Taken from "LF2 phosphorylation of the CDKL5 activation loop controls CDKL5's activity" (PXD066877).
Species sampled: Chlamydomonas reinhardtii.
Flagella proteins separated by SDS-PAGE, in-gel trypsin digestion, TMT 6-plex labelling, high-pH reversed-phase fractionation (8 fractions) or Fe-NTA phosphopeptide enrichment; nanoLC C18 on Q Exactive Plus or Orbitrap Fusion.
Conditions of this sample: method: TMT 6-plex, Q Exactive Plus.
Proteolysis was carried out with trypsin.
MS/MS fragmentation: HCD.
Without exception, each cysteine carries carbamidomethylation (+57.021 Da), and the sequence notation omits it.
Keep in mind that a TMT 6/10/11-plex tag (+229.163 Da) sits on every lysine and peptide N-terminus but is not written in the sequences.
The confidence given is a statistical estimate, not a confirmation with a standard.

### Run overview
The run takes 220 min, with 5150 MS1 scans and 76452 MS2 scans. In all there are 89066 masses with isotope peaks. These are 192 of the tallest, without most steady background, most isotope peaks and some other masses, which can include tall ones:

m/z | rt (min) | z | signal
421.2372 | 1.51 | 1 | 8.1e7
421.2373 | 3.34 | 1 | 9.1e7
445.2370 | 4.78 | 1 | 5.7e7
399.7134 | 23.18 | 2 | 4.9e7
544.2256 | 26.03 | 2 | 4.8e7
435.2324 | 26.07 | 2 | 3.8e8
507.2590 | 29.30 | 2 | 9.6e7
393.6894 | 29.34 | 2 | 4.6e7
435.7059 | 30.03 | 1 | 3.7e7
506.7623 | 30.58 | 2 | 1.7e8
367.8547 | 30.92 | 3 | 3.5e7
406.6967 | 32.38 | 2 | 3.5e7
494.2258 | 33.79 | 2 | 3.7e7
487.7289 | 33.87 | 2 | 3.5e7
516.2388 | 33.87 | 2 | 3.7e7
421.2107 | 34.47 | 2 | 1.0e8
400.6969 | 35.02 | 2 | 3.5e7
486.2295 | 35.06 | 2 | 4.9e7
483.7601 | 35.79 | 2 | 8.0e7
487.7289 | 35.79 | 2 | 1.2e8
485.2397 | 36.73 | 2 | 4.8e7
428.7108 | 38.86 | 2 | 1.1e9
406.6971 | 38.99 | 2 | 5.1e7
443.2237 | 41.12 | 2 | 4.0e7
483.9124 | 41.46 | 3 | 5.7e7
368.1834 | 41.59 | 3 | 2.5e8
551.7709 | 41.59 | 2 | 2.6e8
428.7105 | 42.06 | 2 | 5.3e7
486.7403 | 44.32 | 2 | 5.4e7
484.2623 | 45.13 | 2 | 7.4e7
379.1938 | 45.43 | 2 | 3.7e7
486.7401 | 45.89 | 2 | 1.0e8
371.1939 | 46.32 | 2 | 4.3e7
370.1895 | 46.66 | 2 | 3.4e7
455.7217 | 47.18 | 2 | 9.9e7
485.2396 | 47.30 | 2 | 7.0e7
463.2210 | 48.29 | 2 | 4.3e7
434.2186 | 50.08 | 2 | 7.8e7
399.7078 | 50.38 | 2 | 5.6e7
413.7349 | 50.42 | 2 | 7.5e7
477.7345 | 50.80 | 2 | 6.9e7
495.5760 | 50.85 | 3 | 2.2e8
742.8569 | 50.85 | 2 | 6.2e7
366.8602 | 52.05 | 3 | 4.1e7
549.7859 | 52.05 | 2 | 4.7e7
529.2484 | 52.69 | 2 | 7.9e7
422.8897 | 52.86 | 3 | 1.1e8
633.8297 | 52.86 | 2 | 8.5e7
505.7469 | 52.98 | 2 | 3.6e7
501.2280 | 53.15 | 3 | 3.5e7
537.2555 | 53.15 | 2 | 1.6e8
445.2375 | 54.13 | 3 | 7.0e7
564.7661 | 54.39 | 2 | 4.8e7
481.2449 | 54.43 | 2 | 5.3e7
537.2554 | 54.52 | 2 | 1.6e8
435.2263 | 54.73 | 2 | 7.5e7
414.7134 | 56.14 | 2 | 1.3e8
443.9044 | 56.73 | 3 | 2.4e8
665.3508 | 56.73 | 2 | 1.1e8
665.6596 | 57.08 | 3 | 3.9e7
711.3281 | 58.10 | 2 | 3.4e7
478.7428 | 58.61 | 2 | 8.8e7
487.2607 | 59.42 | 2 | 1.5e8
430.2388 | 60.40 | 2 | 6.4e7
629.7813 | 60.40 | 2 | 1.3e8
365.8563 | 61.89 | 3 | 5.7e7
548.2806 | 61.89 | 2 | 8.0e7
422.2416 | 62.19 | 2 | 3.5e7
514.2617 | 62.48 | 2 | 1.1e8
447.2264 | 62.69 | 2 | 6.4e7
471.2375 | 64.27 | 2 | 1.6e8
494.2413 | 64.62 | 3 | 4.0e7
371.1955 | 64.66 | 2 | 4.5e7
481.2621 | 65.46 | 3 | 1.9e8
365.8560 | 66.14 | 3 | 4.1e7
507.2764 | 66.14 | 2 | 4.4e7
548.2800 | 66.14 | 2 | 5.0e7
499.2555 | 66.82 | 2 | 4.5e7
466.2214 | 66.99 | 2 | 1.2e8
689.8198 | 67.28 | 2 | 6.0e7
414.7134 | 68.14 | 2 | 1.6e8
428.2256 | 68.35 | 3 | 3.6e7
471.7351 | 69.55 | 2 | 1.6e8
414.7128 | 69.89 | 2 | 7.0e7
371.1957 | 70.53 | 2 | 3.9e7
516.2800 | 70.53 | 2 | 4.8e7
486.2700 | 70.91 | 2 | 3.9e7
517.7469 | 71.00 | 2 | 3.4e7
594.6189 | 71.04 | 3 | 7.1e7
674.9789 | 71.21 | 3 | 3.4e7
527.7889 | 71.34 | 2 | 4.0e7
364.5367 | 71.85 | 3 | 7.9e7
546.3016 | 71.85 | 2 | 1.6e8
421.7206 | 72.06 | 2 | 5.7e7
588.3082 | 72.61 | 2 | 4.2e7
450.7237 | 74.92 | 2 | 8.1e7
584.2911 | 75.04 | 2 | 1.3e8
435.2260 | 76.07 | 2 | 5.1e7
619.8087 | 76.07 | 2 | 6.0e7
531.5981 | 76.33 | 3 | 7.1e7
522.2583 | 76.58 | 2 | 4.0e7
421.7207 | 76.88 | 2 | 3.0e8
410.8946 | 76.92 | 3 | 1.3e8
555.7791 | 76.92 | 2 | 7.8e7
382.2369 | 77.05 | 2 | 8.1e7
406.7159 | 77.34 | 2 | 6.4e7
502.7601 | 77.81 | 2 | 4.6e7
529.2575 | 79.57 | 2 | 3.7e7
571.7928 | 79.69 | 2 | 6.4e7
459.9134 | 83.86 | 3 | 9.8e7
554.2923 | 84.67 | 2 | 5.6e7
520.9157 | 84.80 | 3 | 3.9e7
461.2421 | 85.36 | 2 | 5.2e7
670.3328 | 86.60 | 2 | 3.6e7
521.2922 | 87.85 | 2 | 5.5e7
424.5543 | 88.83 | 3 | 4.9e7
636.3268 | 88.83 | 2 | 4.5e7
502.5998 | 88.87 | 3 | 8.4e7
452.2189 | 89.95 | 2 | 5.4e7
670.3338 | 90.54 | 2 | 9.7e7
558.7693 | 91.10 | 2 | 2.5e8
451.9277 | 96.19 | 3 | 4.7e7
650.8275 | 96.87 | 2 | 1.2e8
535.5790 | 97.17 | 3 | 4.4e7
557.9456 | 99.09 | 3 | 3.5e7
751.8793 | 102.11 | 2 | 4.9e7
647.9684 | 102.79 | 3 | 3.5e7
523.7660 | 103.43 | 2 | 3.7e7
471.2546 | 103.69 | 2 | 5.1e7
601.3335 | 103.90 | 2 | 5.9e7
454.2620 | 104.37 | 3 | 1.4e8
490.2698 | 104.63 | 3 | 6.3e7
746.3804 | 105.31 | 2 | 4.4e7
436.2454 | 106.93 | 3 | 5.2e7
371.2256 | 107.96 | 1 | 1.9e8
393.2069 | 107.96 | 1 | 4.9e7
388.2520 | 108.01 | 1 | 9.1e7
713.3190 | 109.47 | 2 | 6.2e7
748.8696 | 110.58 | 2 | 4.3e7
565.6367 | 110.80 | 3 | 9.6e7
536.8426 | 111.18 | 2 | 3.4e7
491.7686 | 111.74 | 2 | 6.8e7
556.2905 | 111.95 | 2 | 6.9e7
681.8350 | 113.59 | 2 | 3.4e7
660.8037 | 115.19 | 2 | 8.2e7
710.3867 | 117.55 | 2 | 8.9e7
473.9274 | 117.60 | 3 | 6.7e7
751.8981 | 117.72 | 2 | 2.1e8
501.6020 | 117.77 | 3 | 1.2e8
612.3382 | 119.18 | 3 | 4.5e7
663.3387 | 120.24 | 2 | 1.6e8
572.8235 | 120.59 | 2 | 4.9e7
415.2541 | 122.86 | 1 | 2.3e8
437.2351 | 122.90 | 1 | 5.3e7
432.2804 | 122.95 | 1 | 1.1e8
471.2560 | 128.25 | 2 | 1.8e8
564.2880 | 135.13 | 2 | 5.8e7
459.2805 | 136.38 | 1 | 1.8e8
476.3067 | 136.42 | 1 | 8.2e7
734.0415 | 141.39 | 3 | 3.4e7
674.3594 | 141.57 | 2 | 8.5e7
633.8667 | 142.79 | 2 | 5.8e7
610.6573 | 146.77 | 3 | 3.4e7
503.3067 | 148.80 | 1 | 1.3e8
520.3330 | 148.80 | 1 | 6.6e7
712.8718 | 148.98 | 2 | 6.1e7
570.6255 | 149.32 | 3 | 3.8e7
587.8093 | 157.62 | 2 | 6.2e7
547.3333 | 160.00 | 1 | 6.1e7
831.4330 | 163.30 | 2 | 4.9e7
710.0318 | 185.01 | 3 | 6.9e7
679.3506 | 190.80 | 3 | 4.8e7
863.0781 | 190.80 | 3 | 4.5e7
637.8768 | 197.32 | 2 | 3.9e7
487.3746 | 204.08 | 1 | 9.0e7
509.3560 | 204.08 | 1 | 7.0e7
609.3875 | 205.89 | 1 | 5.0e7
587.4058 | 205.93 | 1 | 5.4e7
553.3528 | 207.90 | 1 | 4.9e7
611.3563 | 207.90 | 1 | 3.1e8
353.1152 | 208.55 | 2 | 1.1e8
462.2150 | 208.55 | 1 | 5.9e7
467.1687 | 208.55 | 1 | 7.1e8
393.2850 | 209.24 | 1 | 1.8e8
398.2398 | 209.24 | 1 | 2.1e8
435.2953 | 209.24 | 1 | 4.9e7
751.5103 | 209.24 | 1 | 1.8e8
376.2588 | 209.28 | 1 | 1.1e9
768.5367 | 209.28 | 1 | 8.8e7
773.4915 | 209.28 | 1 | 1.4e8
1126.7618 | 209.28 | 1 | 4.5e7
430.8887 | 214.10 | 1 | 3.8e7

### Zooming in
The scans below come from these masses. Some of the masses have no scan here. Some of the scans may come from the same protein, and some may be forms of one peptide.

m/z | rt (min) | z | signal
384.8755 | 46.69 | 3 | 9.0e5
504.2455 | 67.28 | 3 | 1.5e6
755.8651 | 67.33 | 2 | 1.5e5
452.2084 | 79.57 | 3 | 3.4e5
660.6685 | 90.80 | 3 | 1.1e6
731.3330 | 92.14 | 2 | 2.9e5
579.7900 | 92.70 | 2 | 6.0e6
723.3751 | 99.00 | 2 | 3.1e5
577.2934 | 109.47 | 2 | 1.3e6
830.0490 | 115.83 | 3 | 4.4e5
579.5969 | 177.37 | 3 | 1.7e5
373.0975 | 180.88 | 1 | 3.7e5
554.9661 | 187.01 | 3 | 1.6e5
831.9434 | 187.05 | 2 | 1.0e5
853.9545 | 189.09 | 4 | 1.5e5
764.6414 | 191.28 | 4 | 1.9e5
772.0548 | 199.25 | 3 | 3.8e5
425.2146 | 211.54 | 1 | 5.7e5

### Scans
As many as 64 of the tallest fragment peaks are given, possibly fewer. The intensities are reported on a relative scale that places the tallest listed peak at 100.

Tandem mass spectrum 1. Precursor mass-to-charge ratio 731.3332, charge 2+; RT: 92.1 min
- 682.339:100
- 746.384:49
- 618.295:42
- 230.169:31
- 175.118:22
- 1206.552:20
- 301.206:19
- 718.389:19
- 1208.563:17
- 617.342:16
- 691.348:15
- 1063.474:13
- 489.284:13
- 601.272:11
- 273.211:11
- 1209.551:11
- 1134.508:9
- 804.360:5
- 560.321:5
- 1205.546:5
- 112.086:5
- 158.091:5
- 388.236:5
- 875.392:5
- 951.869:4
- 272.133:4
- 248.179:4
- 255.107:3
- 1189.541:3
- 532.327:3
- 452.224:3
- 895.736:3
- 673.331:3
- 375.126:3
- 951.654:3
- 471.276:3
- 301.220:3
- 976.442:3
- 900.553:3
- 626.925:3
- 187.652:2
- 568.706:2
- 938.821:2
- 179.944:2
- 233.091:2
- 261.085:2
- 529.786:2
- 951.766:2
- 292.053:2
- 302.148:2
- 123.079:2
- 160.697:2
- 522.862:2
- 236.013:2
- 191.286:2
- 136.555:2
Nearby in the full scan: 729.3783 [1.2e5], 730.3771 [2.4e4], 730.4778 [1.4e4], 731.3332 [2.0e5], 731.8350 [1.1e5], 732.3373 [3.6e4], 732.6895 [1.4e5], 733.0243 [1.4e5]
Potential peptides:
#1 ASTAGEPS(ph)YNR: high, 99%
Protein: Flagellar associated protein (CHLRE_06g285900v5, A0A2K3DQ36)
Assignments: precursor-H3PO4++ 682.339; b6 746.384; y5-H3PO4 618.295; whole tag 230.169; y1 175.118; b1 301.206; a6 718.389; b5 617.342; y10-H3PO4 1063.474; b3 489.284; a1 273.211; y7-H3PO4 804.360; b4 560.321; Imm-R-NH3 112.086; y1-NH3 158.091; b2 388.236; y8-H3PO4 875.392; y2-NH3 272.133; a4 532.327; y3 452.224; b3-H2O 471.276; y9-H3PO4 976.442

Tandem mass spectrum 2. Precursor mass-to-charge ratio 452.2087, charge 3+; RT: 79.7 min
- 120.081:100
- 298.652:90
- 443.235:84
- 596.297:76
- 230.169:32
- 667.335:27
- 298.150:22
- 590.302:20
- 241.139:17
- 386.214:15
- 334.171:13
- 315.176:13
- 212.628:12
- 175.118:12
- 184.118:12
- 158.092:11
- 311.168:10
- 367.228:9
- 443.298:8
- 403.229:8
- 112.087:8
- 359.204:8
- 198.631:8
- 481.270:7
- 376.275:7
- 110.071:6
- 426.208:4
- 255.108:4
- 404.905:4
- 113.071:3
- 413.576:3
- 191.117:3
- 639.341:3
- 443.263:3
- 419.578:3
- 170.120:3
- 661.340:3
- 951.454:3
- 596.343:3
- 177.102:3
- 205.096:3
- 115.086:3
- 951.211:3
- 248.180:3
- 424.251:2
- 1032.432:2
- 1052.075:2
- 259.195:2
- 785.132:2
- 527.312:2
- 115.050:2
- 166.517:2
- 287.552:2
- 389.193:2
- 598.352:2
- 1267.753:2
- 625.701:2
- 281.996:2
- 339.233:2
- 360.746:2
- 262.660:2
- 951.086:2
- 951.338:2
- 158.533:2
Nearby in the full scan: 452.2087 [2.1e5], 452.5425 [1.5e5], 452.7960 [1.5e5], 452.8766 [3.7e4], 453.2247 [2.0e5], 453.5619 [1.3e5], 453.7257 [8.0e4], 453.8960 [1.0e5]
Potential peptides:
#1 HGGDAFGAAS(ph)R: high, 99%
Protein: PAS domain-containing protein (CHLRE_07g319650v5, A0A2K3DIY3)
Assignments: Imm-F 120.081; b4++ 298.652; y5-H3PO4 443.235; b4 596.297; whole tag 230.169; b5 667.335; y6-H3PO4 590.302; b3++ 241.139; y4-H3PO4 386.214; b5++ 334.171; y3-H3PO4 315.176; b2++ 212.628; y1 175.118; b1++ 184.118; y1-NH3 158.092; b1 367.228; Imm-R-NH3 112.087; b3 481.270; Imm-H 110.071; a5 639.341; y7-H3PO4 661.340; int(FG-CO) 177.102; int(FG) 205.096; b2 424.251; int(GG) 115.050; a1 339.233

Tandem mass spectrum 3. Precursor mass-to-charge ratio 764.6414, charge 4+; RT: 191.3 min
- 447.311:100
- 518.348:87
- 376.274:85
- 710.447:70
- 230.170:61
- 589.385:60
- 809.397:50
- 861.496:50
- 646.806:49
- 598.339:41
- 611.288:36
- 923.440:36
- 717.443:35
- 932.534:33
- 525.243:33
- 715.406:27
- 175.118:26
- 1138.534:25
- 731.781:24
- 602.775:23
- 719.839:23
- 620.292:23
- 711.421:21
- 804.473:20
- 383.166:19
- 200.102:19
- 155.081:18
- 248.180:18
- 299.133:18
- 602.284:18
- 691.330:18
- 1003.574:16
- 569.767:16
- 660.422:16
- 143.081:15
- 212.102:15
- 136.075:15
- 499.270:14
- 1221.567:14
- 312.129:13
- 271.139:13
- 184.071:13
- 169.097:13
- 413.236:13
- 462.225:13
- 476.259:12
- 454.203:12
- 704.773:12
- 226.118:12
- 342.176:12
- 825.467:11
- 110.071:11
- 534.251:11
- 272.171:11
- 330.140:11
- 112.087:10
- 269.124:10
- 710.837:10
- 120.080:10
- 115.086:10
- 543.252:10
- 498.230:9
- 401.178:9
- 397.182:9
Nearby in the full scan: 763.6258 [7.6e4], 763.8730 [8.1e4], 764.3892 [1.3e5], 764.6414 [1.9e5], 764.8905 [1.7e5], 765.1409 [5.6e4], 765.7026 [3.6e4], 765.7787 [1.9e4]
Potential peptides:
#1 AES(ph)VLNSGATAAGAAAASGGGAAAGSGAAAAK with an M+1 precursor: fairly high, 90%
Protein: Flagellar associated protein (CHLRE_06g285900v5, A0A2K3DQ36)
Assignments: y2 447.311; y3 518.348; y1 376.274; whole tag 230.170; y4 589.385; b5 809.397; y8 861.496; b4-H3PO4 598.339; b6 923.440; y6 717.443; y9 932.534; b9 1138.534; b5-H3PO4 711.421; y7 804.473; int(AAG) 200.102; y10 1003.574; y5 660.422; int(AA) 143.081; b3-H3PO4 499.270; b10-H2O 1221.567; int(AAGA) 271.139; b6-H3PO4 825.467; int(NSGA) 330.140; int(AA-CO) 115.086

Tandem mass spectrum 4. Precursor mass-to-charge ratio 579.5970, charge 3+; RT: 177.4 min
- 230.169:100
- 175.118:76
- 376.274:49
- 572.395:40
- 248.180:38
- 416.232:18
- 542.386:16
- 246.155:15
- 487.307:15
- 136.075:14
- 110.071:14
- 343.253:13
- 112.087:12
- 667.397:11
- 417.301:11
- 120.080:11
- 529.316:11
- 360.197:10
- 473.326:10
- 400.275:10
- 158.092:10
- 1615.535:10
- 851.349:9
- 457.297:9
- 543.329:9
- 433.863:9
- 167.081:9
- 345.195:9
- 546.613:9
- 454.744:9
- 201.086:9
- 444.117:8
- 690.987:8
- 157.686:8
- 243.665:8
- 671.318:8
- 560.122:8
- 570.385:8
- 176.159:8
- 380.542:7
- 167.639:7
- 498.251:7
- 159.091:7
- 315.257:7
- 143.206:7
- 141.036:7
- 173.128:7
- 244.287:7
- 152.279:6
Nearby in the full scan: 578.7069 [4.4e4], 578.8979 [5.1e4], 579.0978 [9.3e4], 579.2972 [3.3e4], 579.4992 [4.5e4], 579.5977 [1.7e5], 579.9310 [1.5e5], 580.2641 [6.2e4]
Potential peptides: none found

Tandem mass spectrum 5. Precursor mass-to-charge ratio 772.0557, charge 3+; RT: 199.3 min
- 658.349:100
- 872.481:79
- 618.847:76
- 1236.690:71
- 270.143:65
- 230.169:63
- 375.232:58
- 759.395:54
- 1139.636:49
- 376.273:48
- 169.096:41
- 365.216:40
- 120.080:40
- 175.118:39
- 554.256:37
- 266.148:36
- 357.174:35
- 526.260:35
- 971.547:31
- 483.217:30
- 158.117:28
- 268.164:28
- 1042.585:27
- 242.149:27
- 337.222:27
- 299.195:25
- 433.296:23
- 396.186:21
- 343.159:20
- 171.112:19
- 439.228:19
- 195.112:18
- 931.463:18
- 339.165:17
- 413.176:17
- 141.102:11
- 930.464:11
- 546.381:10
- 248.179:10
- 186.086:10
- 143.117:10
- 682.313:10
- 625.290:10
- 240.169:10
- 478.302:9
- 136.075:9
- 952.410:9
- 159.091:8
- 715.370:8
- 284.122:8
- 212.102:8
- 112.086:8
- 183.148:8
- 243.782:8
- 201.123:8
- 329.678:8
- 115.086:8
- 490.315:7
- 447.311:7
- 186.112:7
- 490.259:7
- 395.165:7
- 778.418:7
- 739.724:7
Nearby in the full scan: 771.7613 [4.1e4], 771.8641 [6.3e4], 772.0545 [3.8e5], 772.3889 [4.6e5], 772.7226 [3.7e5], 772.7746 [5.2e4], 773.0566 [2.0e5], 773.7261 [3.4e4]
Potential peptides: unassigned

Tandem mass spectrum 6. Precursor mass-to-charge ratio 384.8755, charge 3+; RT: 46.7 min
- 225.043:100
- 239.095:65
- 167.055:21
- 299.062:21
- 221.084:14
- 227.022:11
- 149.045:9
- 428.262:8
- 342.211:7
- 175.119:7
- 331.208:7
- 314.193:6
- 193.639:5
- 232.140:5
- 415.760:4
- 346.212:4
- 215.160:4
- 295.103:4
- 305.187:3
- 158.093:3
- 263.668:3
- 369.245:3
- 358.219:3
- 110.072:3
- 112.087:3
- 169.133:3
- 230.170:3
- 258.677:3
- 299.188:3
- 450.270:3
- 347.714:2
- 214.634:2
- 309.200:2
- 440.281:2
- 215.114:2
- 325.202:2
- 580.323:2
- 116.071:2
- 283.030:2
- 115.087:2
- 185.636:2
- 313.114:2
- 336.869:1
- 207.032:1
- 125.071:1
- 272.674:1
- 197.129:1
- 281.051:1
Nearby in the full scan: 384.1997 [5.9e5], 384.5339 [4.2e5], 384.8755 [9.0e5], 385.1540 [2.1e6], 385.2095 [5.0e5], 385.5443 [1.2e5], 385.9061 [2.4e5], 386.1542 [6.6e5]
Potential peptides:
#1 RAST(ph)PVGR: low, 45%
#2 RAS(ph)TPVGR: low, 45%
Localization is not certain.
Protein: Flagellar associated protein (CHLRE_06g285900v5, A0A2K3DQ36)
Assignments under the best match: y4 428.262; y1 175.119; y3 331.208; b4-H3PO4++ 314.193; b1++ 193.639; y2 232.140; y1-NH3 158.093; b3-H2O++ 263.668; Imm-R-NH3 112.087; whole tag 230.170; y4++ 214.634; b2-NH3 440.281; y2-NH3 215.114; b3++ 272.674

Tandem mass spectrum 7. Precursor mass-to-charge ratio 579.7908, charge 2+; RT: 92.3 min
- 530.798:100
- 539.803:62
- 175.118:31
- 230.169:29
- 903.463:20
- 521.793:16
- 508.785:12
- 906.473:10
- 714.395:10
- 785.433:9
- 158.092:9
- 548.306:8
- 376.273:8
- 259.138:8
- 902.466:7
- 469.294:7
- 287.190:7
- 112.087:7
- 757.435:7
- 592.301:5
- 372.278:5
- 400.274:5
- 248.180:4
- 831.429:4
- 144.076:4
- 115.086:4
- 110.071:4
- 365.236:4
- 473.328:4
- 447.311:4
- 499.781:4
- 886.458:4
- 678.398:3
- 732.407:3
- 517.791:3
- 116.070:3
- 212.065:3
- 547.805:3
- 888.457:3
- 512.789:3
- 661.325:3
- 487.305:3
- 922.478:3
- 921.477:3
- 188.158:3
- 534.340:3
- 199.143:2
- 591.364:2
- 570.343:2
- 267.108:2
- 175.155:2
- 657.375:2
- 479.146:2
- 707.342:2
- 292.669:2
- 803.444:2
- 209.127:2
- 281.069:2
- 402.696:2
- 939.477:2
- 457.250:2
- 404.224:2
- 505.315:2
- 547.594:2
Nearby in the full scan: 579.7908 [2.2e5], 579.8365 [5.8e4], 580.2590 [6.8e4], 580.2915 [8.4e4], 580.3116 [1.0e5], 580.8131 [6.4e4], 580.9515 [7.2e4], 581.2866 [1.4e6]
Potential peptides:
#1 GLS(ph)TSGATR: fairly high, 85%
#2 GLSTS(ph)GATR: very low, 5%
#3 GLST(ph)SGATR: very low, 5%
Localization is not certain.
Protein: Flagellar associated protein (CHLRE_06g285900v5, A0A2K3DQ36)
Assignments under the best match: precursor-H3PO4++ 530.798; y1 175.118; whole tag 230.169; b6-H3PO4 714.395; b7-H3PO4 785.433; y1-NH3 158.092; y2-NH3 259.138; b3-H3PO4 469.294; b1 287.190; Imm-R-NH3 112.087; y6 592.301; a2 372.278; b2 400.274; y7-H3PO4 661.325; b4-H3PO4 570.343; b5-H3PO4 657.375; y4 404.224

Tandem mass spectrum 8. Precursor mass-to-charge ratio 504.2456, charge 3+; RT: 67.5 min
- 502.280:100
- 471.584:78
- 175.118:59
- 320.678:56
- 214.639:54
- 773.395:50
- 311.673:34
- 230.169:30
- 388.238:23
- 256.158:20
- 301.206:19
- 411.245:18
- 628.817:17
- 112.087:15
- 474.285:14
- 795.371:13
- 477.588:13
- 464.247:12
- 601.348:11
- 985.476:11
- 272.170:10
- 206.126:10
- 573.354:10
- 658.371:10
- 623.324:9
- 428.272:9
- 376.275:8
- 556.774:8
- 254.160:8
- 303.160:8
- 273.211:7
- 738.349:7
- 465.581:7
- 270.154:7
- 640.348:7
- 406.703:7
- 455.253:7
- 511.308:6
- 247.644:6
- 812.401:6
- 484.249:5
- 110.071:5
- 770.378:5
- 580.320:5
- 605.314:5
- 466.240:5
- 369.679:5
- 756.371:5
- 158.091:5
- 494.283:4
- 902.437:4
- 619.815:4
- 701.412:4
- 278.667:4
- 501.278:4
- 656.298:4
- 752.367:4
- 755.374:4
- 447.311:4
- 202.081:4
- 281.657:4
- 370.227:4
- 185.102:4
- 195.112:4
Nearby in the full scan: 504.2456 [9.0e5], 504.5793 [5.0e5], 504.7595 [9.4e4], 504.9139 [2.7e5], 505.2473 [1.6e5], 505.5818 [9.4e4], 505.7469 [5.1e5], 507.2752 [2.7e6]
Potential peptides:
#1 ASNVGDET(ph)PRR: high, 99%
Protein: Flagellar associated protein (CHLRE_06g285900v5, A0A2K3DQ36)
Assignments: b3 502.280; precursor-H3PO4+++ 471.584; y1 175.118; y5-H3PO4++ 320.678; y3++ 214.639; b6 773.395; whole tag 230.169; b2 388.238; y4-H3PO4++ 256.158; b1 301.206; y3-NH3 411.245; Imm-R-NH3 112.087; a3 474.285; b4 601.348; b8-H3PO4 985.476; y3-NH3++ 206.126; a4 573.354; b5 658.371; y3 428.272; y10-H3PO4++ 556.774; int(PR) 254.160; a1 273.211; y5-H3PO4 640.348; y7-H3PO4++ 406.703; y4-H3PO4 511.308; y7-H3PO4 812.401; b6-NH3 756.371; y1-NH3 158.091; b7 902.437; b10-H3PO4++ 619.815; int(SN) 202.081; b2-H2O 370.227

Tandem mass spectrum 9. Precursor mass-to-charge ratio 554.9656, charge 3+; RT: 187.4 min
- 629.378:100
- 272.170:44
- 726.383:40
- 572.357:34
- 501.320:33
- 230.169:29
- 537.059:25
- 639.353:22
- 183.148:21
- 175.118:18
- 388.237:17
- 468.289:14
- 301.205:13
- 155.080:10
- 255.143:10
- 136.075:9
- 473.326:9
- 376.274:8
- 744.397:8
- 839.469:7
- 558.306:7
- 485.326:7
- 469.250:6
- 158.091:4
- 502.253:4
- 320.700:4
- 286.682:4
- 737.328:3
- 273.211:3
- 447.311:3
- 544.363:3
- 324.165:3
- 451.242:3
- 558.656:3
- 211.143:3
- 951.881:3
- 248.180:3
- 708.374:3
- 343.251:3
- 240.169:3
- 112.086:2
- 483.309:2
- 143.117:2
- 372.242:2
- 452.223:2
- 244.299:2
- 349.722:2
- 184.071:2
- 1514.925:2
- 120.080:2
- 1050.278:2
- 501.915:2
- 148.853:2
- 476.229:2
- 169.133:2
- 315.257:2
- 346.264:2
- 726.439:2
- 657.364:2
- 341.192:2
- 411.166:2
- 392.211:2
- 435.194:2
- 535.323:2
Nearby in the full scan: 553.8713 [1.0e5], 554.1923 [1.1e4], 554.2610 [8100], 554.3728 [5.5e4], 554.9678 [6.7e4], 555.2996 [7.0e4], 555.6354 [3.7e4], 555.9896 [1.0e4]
Potential peptides:
#1 ASLAGPISGLQS(ph)PR: high, 99%
Protein: Flagellar associated protein (CHLRE_06g285900v5, A0A2K3DQ36)
Assignments: b5 629.378; y2 272.170; y7-H3PO4 726.383; b4 572.357; b3 501.320; whole tag 230.169; y6-H3PO4 639.353; int(PI-CO) 183.148; y1 175.118; b2 388.237; b1 301.205; int(GP) 155.080; y2-NH3 255.143; a3 473.326; y8-H3PO4 839.469; y4-H3PO4 469.250; y1-NH3 158.091; y6 737.328; a1 273.211; a4 544.363; int(PI) 211.143; Imm-R-NH3 112.086; b3-H2O 483.309; y3-H3PO4 341.192

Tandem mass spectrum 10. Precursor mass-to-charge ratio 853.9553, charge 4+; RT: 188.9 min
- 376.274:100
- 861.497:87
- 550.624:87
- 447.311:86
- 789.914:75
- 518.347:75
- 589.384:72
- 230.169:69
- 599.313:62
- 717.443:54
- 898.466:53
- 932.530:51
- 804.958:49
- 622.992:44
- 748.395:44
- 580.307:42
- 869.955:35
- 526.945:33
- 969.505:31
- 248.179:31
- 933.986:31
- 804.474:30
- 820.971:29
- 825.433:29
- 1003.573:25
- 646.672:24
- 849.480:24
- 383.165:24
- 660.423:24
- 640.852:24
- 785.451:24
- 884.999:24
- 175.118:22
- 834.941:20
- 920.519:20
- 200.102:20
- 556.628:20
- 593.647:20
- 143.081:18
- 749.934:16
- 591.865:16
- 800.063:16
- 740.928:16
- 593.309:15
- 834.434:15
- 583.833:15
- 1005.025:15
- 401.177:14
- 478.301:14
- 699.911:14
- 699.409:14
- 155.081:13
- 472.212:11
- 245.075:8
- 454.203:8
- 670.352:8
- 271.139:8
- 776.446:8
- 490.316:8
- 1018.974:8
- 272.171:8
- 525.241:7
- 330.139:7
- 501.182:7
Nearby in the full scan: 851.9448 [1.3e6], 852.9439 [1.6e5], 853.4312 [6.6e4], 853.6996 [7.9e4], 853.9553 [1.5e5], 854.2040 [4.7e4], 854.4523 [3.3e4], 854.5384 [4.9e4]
Potential peptides:
#1 KAES(ph)VLNSGATAAGAAAASGGGAAAGSGAAAAK with an M+1 precursor: high, 99%
Protein: Flagellar associated protein (CHLRE_06g285900v5, A0A2K3DQ36)
Assignments: y1 376.274; y8 861.497; y2 447.311; b11-H2O++ 789.914; y3 518.347; y4 589.384; whole tag 230.169; y6 717.443; b14++ 898.466; y9 932.530; b10++ 748.395; b13++ 869.955; b16++ 969.505; b15++ 933.986; y7 804.474; b13-H3PO4++ 820.971; b12-H2O++ 825.433; y10 1003.573; b14-H3PO4++ 849.480; y5 660.423; b7++ 640.852; b12-H3PO4++ 785.451; b15-H3PO4++ 884.999; b12++ iso1 834.941; b16-H3PO4++ 920.519; int(AAG) 200.102; int(AA) 143.081; b11-H3PO4++ 749.934; b7-H3PO4++ 591.865; b12++ 834.434; b6++ 583.833; b17++ 1005.025; b5-H3PO4++ 478.301; b10-H3PO4++ iso1 699.911; b10-H3PO4++ 699.409; int(AAGA) 271.139; int(NSGA) 330.139

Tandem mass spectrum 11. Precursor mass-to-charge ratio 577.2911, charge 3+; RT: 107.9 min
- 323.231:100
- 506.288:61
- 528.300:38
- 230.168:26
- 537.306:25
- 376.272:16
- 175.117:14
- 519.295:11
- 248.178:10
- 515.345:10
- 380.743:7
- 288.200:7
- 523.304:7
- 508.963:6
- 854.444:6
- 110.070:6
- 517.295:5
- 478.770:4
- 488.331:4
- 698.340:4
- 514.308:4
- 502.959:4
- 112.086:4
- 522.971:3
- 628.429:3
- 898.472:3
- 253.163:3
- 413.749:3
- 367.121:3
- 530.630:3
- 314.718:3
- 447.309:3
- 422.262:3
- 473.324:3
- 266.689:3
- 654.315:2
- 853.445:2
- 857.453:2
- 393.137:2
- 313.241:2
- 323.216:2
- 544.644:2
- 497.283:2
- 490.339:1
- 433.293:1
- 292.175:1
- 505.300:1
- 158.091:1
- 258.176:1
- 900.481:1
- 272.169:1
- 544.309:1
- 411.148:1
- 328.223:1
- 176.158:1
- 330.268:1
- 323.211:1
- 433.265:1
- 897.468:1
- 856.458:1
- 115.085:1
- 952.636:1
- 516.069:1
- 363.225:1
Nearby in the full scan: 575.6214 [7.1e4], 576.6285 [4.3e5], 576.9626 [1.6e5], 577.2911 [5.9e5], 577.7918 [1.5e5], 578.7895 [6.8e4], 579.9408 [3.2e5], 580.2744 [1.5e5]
Potential peptides: no peptide assigned

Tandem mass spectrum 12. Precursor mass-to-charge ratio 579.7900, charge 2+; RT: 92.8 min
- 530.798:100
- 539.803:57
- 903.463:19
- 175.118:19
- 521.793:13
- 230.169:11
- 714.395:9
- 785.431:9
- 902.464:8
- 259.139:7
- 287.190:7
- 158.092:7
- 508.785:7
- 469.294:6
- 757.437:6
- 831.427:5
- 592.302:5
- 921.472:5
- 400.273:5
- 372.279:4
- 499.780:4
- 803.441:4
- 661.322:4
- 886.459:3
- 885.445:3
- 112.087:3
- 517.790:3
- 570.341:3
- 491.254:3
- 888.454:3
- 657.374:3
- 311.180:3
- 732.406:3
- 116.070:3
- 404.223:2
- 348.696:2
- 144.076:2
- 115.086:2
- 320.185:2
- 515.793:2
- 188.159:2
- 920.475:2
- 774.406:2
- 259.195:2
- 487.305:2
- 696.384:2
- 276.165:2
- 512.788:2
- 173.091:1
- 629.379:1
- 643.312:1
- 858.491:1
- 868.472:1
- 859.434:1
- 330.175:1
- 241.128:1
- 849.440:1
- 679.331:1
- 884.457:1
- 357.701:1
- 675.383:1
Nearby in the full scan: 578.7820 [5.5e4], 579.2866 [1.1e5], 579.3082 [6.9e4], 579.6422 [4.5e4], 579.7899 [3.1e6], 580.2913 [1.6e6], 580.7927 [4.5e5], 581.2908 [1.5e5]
Same precursor as scan 7. Shared peaks include scan 7's b1, b2, y1, y4 and y6.
Potential peptides:
#1 GLS(ph)TSGATR: fairly high, 90%
#2 GLST(ph)SGATR: very low, 5%
Localization is not certain.
Protein: Flagellar associated protein (CHLRE_06g285900v5, A0A2K3DQ36)
Assignments under the best match: precursor-H3PO4++ 530.798; y1 175.118; whole tag 230.169; b6-H3PO4 714.395; b7-H3PO4 785.431; y2-NH3 259.139; b1 287.190; y1-NH3 158.092; b3-H3PO4 469.294; y6 592.302; b2 400.273; a2 372.279; y7-H3PO4 661.322; Imm-R-NH3 112.087; b4-H3PO4 570.341; y5 491.254; b5-H3PO4 657.374; y4 404.223; y8-H3PO4 774.406; a1 259.195; y2 276.165; int(AT) 173.091; y3-NH3 330.175

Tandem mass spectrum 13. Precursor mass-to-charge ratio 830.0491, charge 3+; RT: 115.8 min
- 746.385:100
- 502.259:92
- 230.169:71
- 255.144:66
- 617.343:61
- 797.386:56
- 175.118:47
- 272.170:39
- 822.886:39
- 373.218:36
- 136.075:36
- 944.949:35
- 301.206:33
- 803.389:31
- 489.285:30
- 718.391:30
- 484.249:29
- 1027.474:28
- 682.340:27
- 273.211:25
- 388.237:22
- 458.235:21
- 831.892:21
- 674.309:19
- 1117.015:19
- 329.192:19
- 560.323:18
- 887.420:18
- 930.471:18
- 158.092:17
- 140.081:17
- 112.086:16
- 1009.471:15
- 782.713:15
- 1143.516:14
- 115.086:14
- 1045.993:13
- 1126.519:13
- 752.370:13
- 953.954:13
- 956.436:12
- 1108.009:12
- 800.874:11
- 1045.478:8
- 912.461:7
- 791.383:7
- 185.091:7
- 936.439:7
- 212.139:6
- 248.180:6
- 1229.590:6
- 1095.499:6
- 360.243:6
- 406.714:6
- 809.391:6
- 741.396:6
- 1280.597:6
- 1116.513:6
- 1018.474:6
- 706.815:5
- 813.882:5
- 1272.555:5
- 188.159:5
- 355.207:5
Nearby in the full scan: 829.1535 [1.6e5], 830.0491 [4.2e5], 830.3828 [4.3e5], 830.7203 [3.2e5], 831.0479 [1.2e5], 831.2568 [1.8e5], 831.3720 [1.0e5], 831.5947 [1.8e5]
Relative to scan 1, the neutral mass is about 1026.47 Da heavier. Recurring here: scan 1's b1, b2, b3, b4, b5, b6 and y1.
Potential peptides:
#1 ASTAGEPSYNRAS(ph)NVGDETPR: high, 99%
Protein: Flagellar associated protein (CHLRE_06g285900v5, A0A2K3DQ36)
Assignments: b6 746.385; y4 502.259; whole tag 230.169; y2-NH3 255.144; b5 617.343; precursor-H3PO4+++ 797.386; y1 175.118; y2 272.170; y15-H3PO4++ 822.886; y3 373.218; Imm-Y 136.075; b17-H3PO4++ 944.949; b1 301.206; b3 489.285; a6 718.391; y4-H2O 484.249; y10-H3PO4 1027.474; b11++ 682.340; a1 273.211; b2 388.237; y6 674.309; b4 560.323; y8 887.420; b8 930.471; y1-NH3 158.092; Imm-R-NH3 112.086; b18-H3PO4++ 1009.471; b13-H3PO4++ 752.370; y9-H3PO4 956.436; y20-H3PO4++ 1045.478; b8-H2O 912.461; int(PS) 185.091; a2 360.243; b14-H3PO4++ 809.391; y3-H2O 355.207

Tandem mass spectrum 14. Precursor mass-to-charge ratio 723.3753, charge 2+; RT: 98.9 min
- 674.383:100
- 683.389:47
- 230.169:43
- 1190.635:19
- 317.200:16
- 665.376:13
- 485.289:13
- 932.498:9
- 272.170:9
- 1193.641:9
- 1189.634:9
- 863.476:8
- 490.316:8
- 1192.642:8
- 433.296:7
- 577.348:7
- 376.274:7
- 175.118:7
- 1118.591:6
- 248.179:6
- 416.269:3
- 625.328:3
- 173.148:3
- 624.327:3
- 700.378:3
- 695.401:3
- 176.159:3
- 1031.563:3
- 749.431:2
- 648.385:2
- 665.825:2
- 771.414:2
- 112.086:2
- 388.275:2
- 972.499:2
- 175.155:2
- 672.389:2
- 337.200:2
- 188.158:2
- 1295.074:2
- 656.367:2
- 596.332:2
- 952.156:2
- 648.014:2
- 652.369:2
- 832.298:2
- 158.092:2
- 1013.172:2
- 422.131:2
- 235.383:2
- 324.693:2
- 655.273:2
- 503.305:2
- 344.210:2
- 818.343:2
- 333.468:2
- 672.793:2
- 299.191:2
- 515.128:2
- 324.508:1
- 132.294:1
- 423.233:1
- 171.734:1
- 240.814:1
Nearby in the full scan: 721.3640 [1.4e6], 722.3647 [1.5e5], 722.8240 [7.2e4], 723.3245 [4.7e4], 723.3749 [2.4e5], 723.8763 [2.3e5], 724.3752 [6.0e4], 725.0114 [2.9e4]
Potential peptides:
#1 SVS(ph)GGTASGGK: high, 99%
Protein: Flagellar associated protein (CHLRE_06g285900v5, A0A2K3DQ36)
Assignments: precursor-H3PO4++ 674.383; whole tag 230.169; b1 317.200; b3-H3PO4 485.289; y9-H3PO4 932.498; y8 863.476; y3 490.316; y2 433.296; y4 577.348; y1 376.274; b2 416.269; b6-H3PO4 700.378; y10-H3PO4 1031.563; y6 749.431; y5 648.385; b7-H3PO4 771.414; a2 388.275; b10-H3PO4 972.499; y5++ 324.693; y8-H2O++ 423.233

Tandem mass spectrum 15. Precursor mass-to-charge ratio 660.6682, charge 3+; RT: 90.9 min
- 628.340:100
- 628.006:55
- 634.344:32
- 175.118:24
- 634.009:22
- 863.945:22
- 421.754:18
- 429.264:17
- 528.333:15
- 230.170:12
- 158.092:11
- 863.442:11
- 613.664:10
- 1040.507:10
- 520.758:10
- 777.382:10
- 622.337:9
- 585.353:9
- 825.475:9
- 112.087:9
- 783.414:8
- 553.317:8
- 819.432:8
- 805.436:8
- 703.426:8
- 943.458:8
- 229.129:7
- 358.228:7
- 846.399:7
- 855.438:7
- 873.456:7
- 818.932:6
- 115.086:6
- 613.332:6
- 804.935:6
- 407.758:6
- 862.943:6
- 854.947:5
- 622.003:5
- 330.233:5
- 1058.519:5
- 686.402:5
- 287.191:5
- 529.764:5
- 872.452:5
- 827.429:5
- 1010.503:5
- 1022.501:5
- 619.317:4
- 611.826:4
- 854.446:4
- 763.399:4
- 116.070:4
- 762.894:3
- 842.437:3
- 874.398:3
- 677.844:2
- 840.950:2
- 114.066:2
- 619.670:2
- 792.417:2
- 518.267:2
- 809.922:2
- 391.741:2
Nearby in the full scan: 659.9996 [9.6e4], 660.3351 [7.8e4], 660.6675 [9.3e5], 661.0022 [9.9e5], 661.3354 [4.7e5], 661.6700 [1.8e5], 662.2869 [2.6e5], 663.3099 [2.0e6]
Potential peptides:
#1 GAAVGTRPPS(ph)GTTSGGAAR: high, 98%
Protein: Flagellar associated protein (CHLRE_06g285900v5, A0A2K3DQ36)
Assignments: precursor-H3PO4+++ iso1 628.340; precursor-H3PO4+++ 628.006; y1 175.118; b7++ 421.754; b3 429.264; b4 528.333; whole tag 230.170; y1-NH3 158.092; y12-H3PO4 1040.507; y12-H3PO4++ 520.758; y9 777.382; b5 585.353; b7-NH3 825.475; Imm-R-NH3 112.087; b16-H3PO4++ 783.414; b10-H3PO4++ 553.317; b17-H3PO4++ iso1 819.432; y11-H3PO4 943.458; y2-NH3 229.129; b2 358.228; y10-H3PO4 846.399; b17-H3PO4++ 818.932; b18-H3PO4++ iso1 854.947; a2 330.233; b6 686.402; b1 287.191; y7 619.317; b18-H3PO4++ 854.446; y17-H3PO4++ iso1 763.399; y17-H3PO4++ 762.894; y15-H3PO4++ 677.844; y6 518.267

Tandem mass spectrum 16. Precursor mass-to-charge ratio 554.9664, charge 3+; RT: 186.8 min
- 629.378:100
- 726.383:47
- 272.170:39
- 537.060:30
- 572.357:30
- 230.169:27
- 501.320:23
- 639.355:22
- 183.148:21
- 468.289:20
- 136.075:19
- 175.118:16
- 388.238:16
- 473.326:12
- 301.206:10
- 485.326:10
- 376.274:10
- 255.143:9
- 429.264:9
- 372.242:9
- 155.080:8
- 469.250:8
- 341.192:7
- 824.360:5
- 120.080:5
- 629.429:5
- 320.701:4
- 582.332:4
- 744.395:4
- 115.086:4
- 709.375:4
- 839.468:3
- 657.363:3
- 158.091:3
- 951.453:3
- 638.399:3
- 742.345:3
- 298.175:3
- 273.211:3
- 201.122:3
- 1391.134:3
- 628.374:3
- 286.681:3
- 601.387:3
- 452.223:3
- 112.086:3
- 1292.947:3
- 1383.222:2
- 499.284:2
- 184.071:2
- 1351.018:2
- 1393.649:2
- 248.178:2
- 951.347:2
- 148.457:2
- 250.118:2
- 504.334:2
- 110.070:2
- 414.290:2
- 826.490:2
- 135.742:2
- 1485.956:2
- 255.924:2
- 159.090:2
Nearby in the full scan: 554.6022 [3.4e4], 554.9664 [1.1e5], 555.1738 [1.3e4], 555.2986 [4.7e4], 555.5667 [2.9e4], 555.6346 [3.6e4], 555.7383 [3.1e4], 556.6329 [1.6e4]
Same precursor as scan 9. Shared peaks include that scan's b1, b2, b3, b4, b5, y1 and y2.
Potential peptides:
#1 ASLAGPISGLQS(ph)PR: high, 99%
Protein: Flagellar associated protein (CHLRE_06g285900v5, A0A2K3DQ36)
Assignments: b5 629.378; y7-H3PO4 726.383; y2 272.170; b4 572.357; whole tag 230.169; b3 501.320; y6-H3PO4 639.355; y1 175.118; b2 388.238; a3 473.326; b1 301.206; y2-NH3 255.143; int(GP) 155.080; y4-H3PO4 469.250; y3-H3PO4 341.192; y7 824.360; y5-H3PO4 582.332; y8-H3PO4 839.468; y1-NH3 158.091; int(PIS) 298.175; a1 273.211; int(SL) 201.122; a5 601.387; Imm-R-NH3 112.086

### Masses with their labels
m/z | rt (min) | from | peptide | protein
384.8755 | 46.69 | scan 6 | RAST(ph)PVGR (site uncertain) | Flagellar associated protein (A0A2K3DQ36)
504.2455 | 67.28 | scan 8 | ASNVGDET(ph)PRR | Flagellar associated protein (A0A2K3DQ36)
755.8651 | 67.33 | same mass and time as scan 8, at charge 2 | ASNVGDET(ph)PRR | Flagellar associated protein (A0A2K3DQ36)
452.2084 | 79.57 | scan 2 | HGGDAFGAAS(ph)R | PAS domain-containing protein (A0A2K3DIY3)
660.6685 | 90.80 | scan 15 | GAAVGTRPPS(ph)GTTSGGAAR | Flagellar associated protein (A0A2K3DQ36)
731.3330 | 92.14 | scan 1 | ASTAGEPS(ph)YNR | Flagellar associated protein (A0A2K3DQ36)
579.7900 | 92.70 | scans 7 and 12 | GLS(ph)TSGATR (site uncertain) | Flagellar associated protein (A0A2K3DQ36)
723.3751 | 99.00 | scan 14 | SVS(ph)GGTASGGK | Flagellar associated protein (A0A2K3DQ36)
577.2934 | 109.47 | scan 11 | unlabelled | -
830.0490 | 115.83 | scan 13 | ASTAGEPSYNRAS(ph)NVGDETPR | Flagellar associated protein (A0A2K3DQ36)
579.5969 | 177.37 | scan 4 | unlabelled | -
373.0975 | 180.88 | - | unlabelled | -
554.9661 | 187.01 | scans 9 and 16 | ASLAGPISGLQS(ph)PR | Flagellar associated protein (A0A2K3DQ36)
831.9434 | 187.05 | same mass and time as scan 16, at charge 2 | ASLAGPISGLQS(ph)PR | Flagellar associated protein (A0A2K3DQ36)
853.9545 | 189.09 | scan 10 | KAES(ph)VLNSGATAAGAAAASGGGAAAGSGAAAAK with an M+1 precursor | Flagellar associated protein (A0A2K3DQ36)
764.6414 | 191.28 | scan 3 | AES(ph)VLNSGATAAGAAAASGGGAAAGSGAAAAK with an M+1 precursor | Flagellar associated protein (A0A2K3DQ36)
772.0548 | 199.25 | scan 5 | unlabelled | -
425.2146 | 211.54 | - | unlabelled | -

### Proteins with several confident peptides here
- Scans 1, 3, 6, 7, 8, 9, 10, 12, 13, 14, 15 and 16: 10 peptides of Flagellar associated protein (CHLRE_06g285900v5, A0A2K3DQ36). These scans cover residues 347-366, 491-498, 716-729, 1414-1432, 1436-1468 and 1818-1839 of its 2161 residues.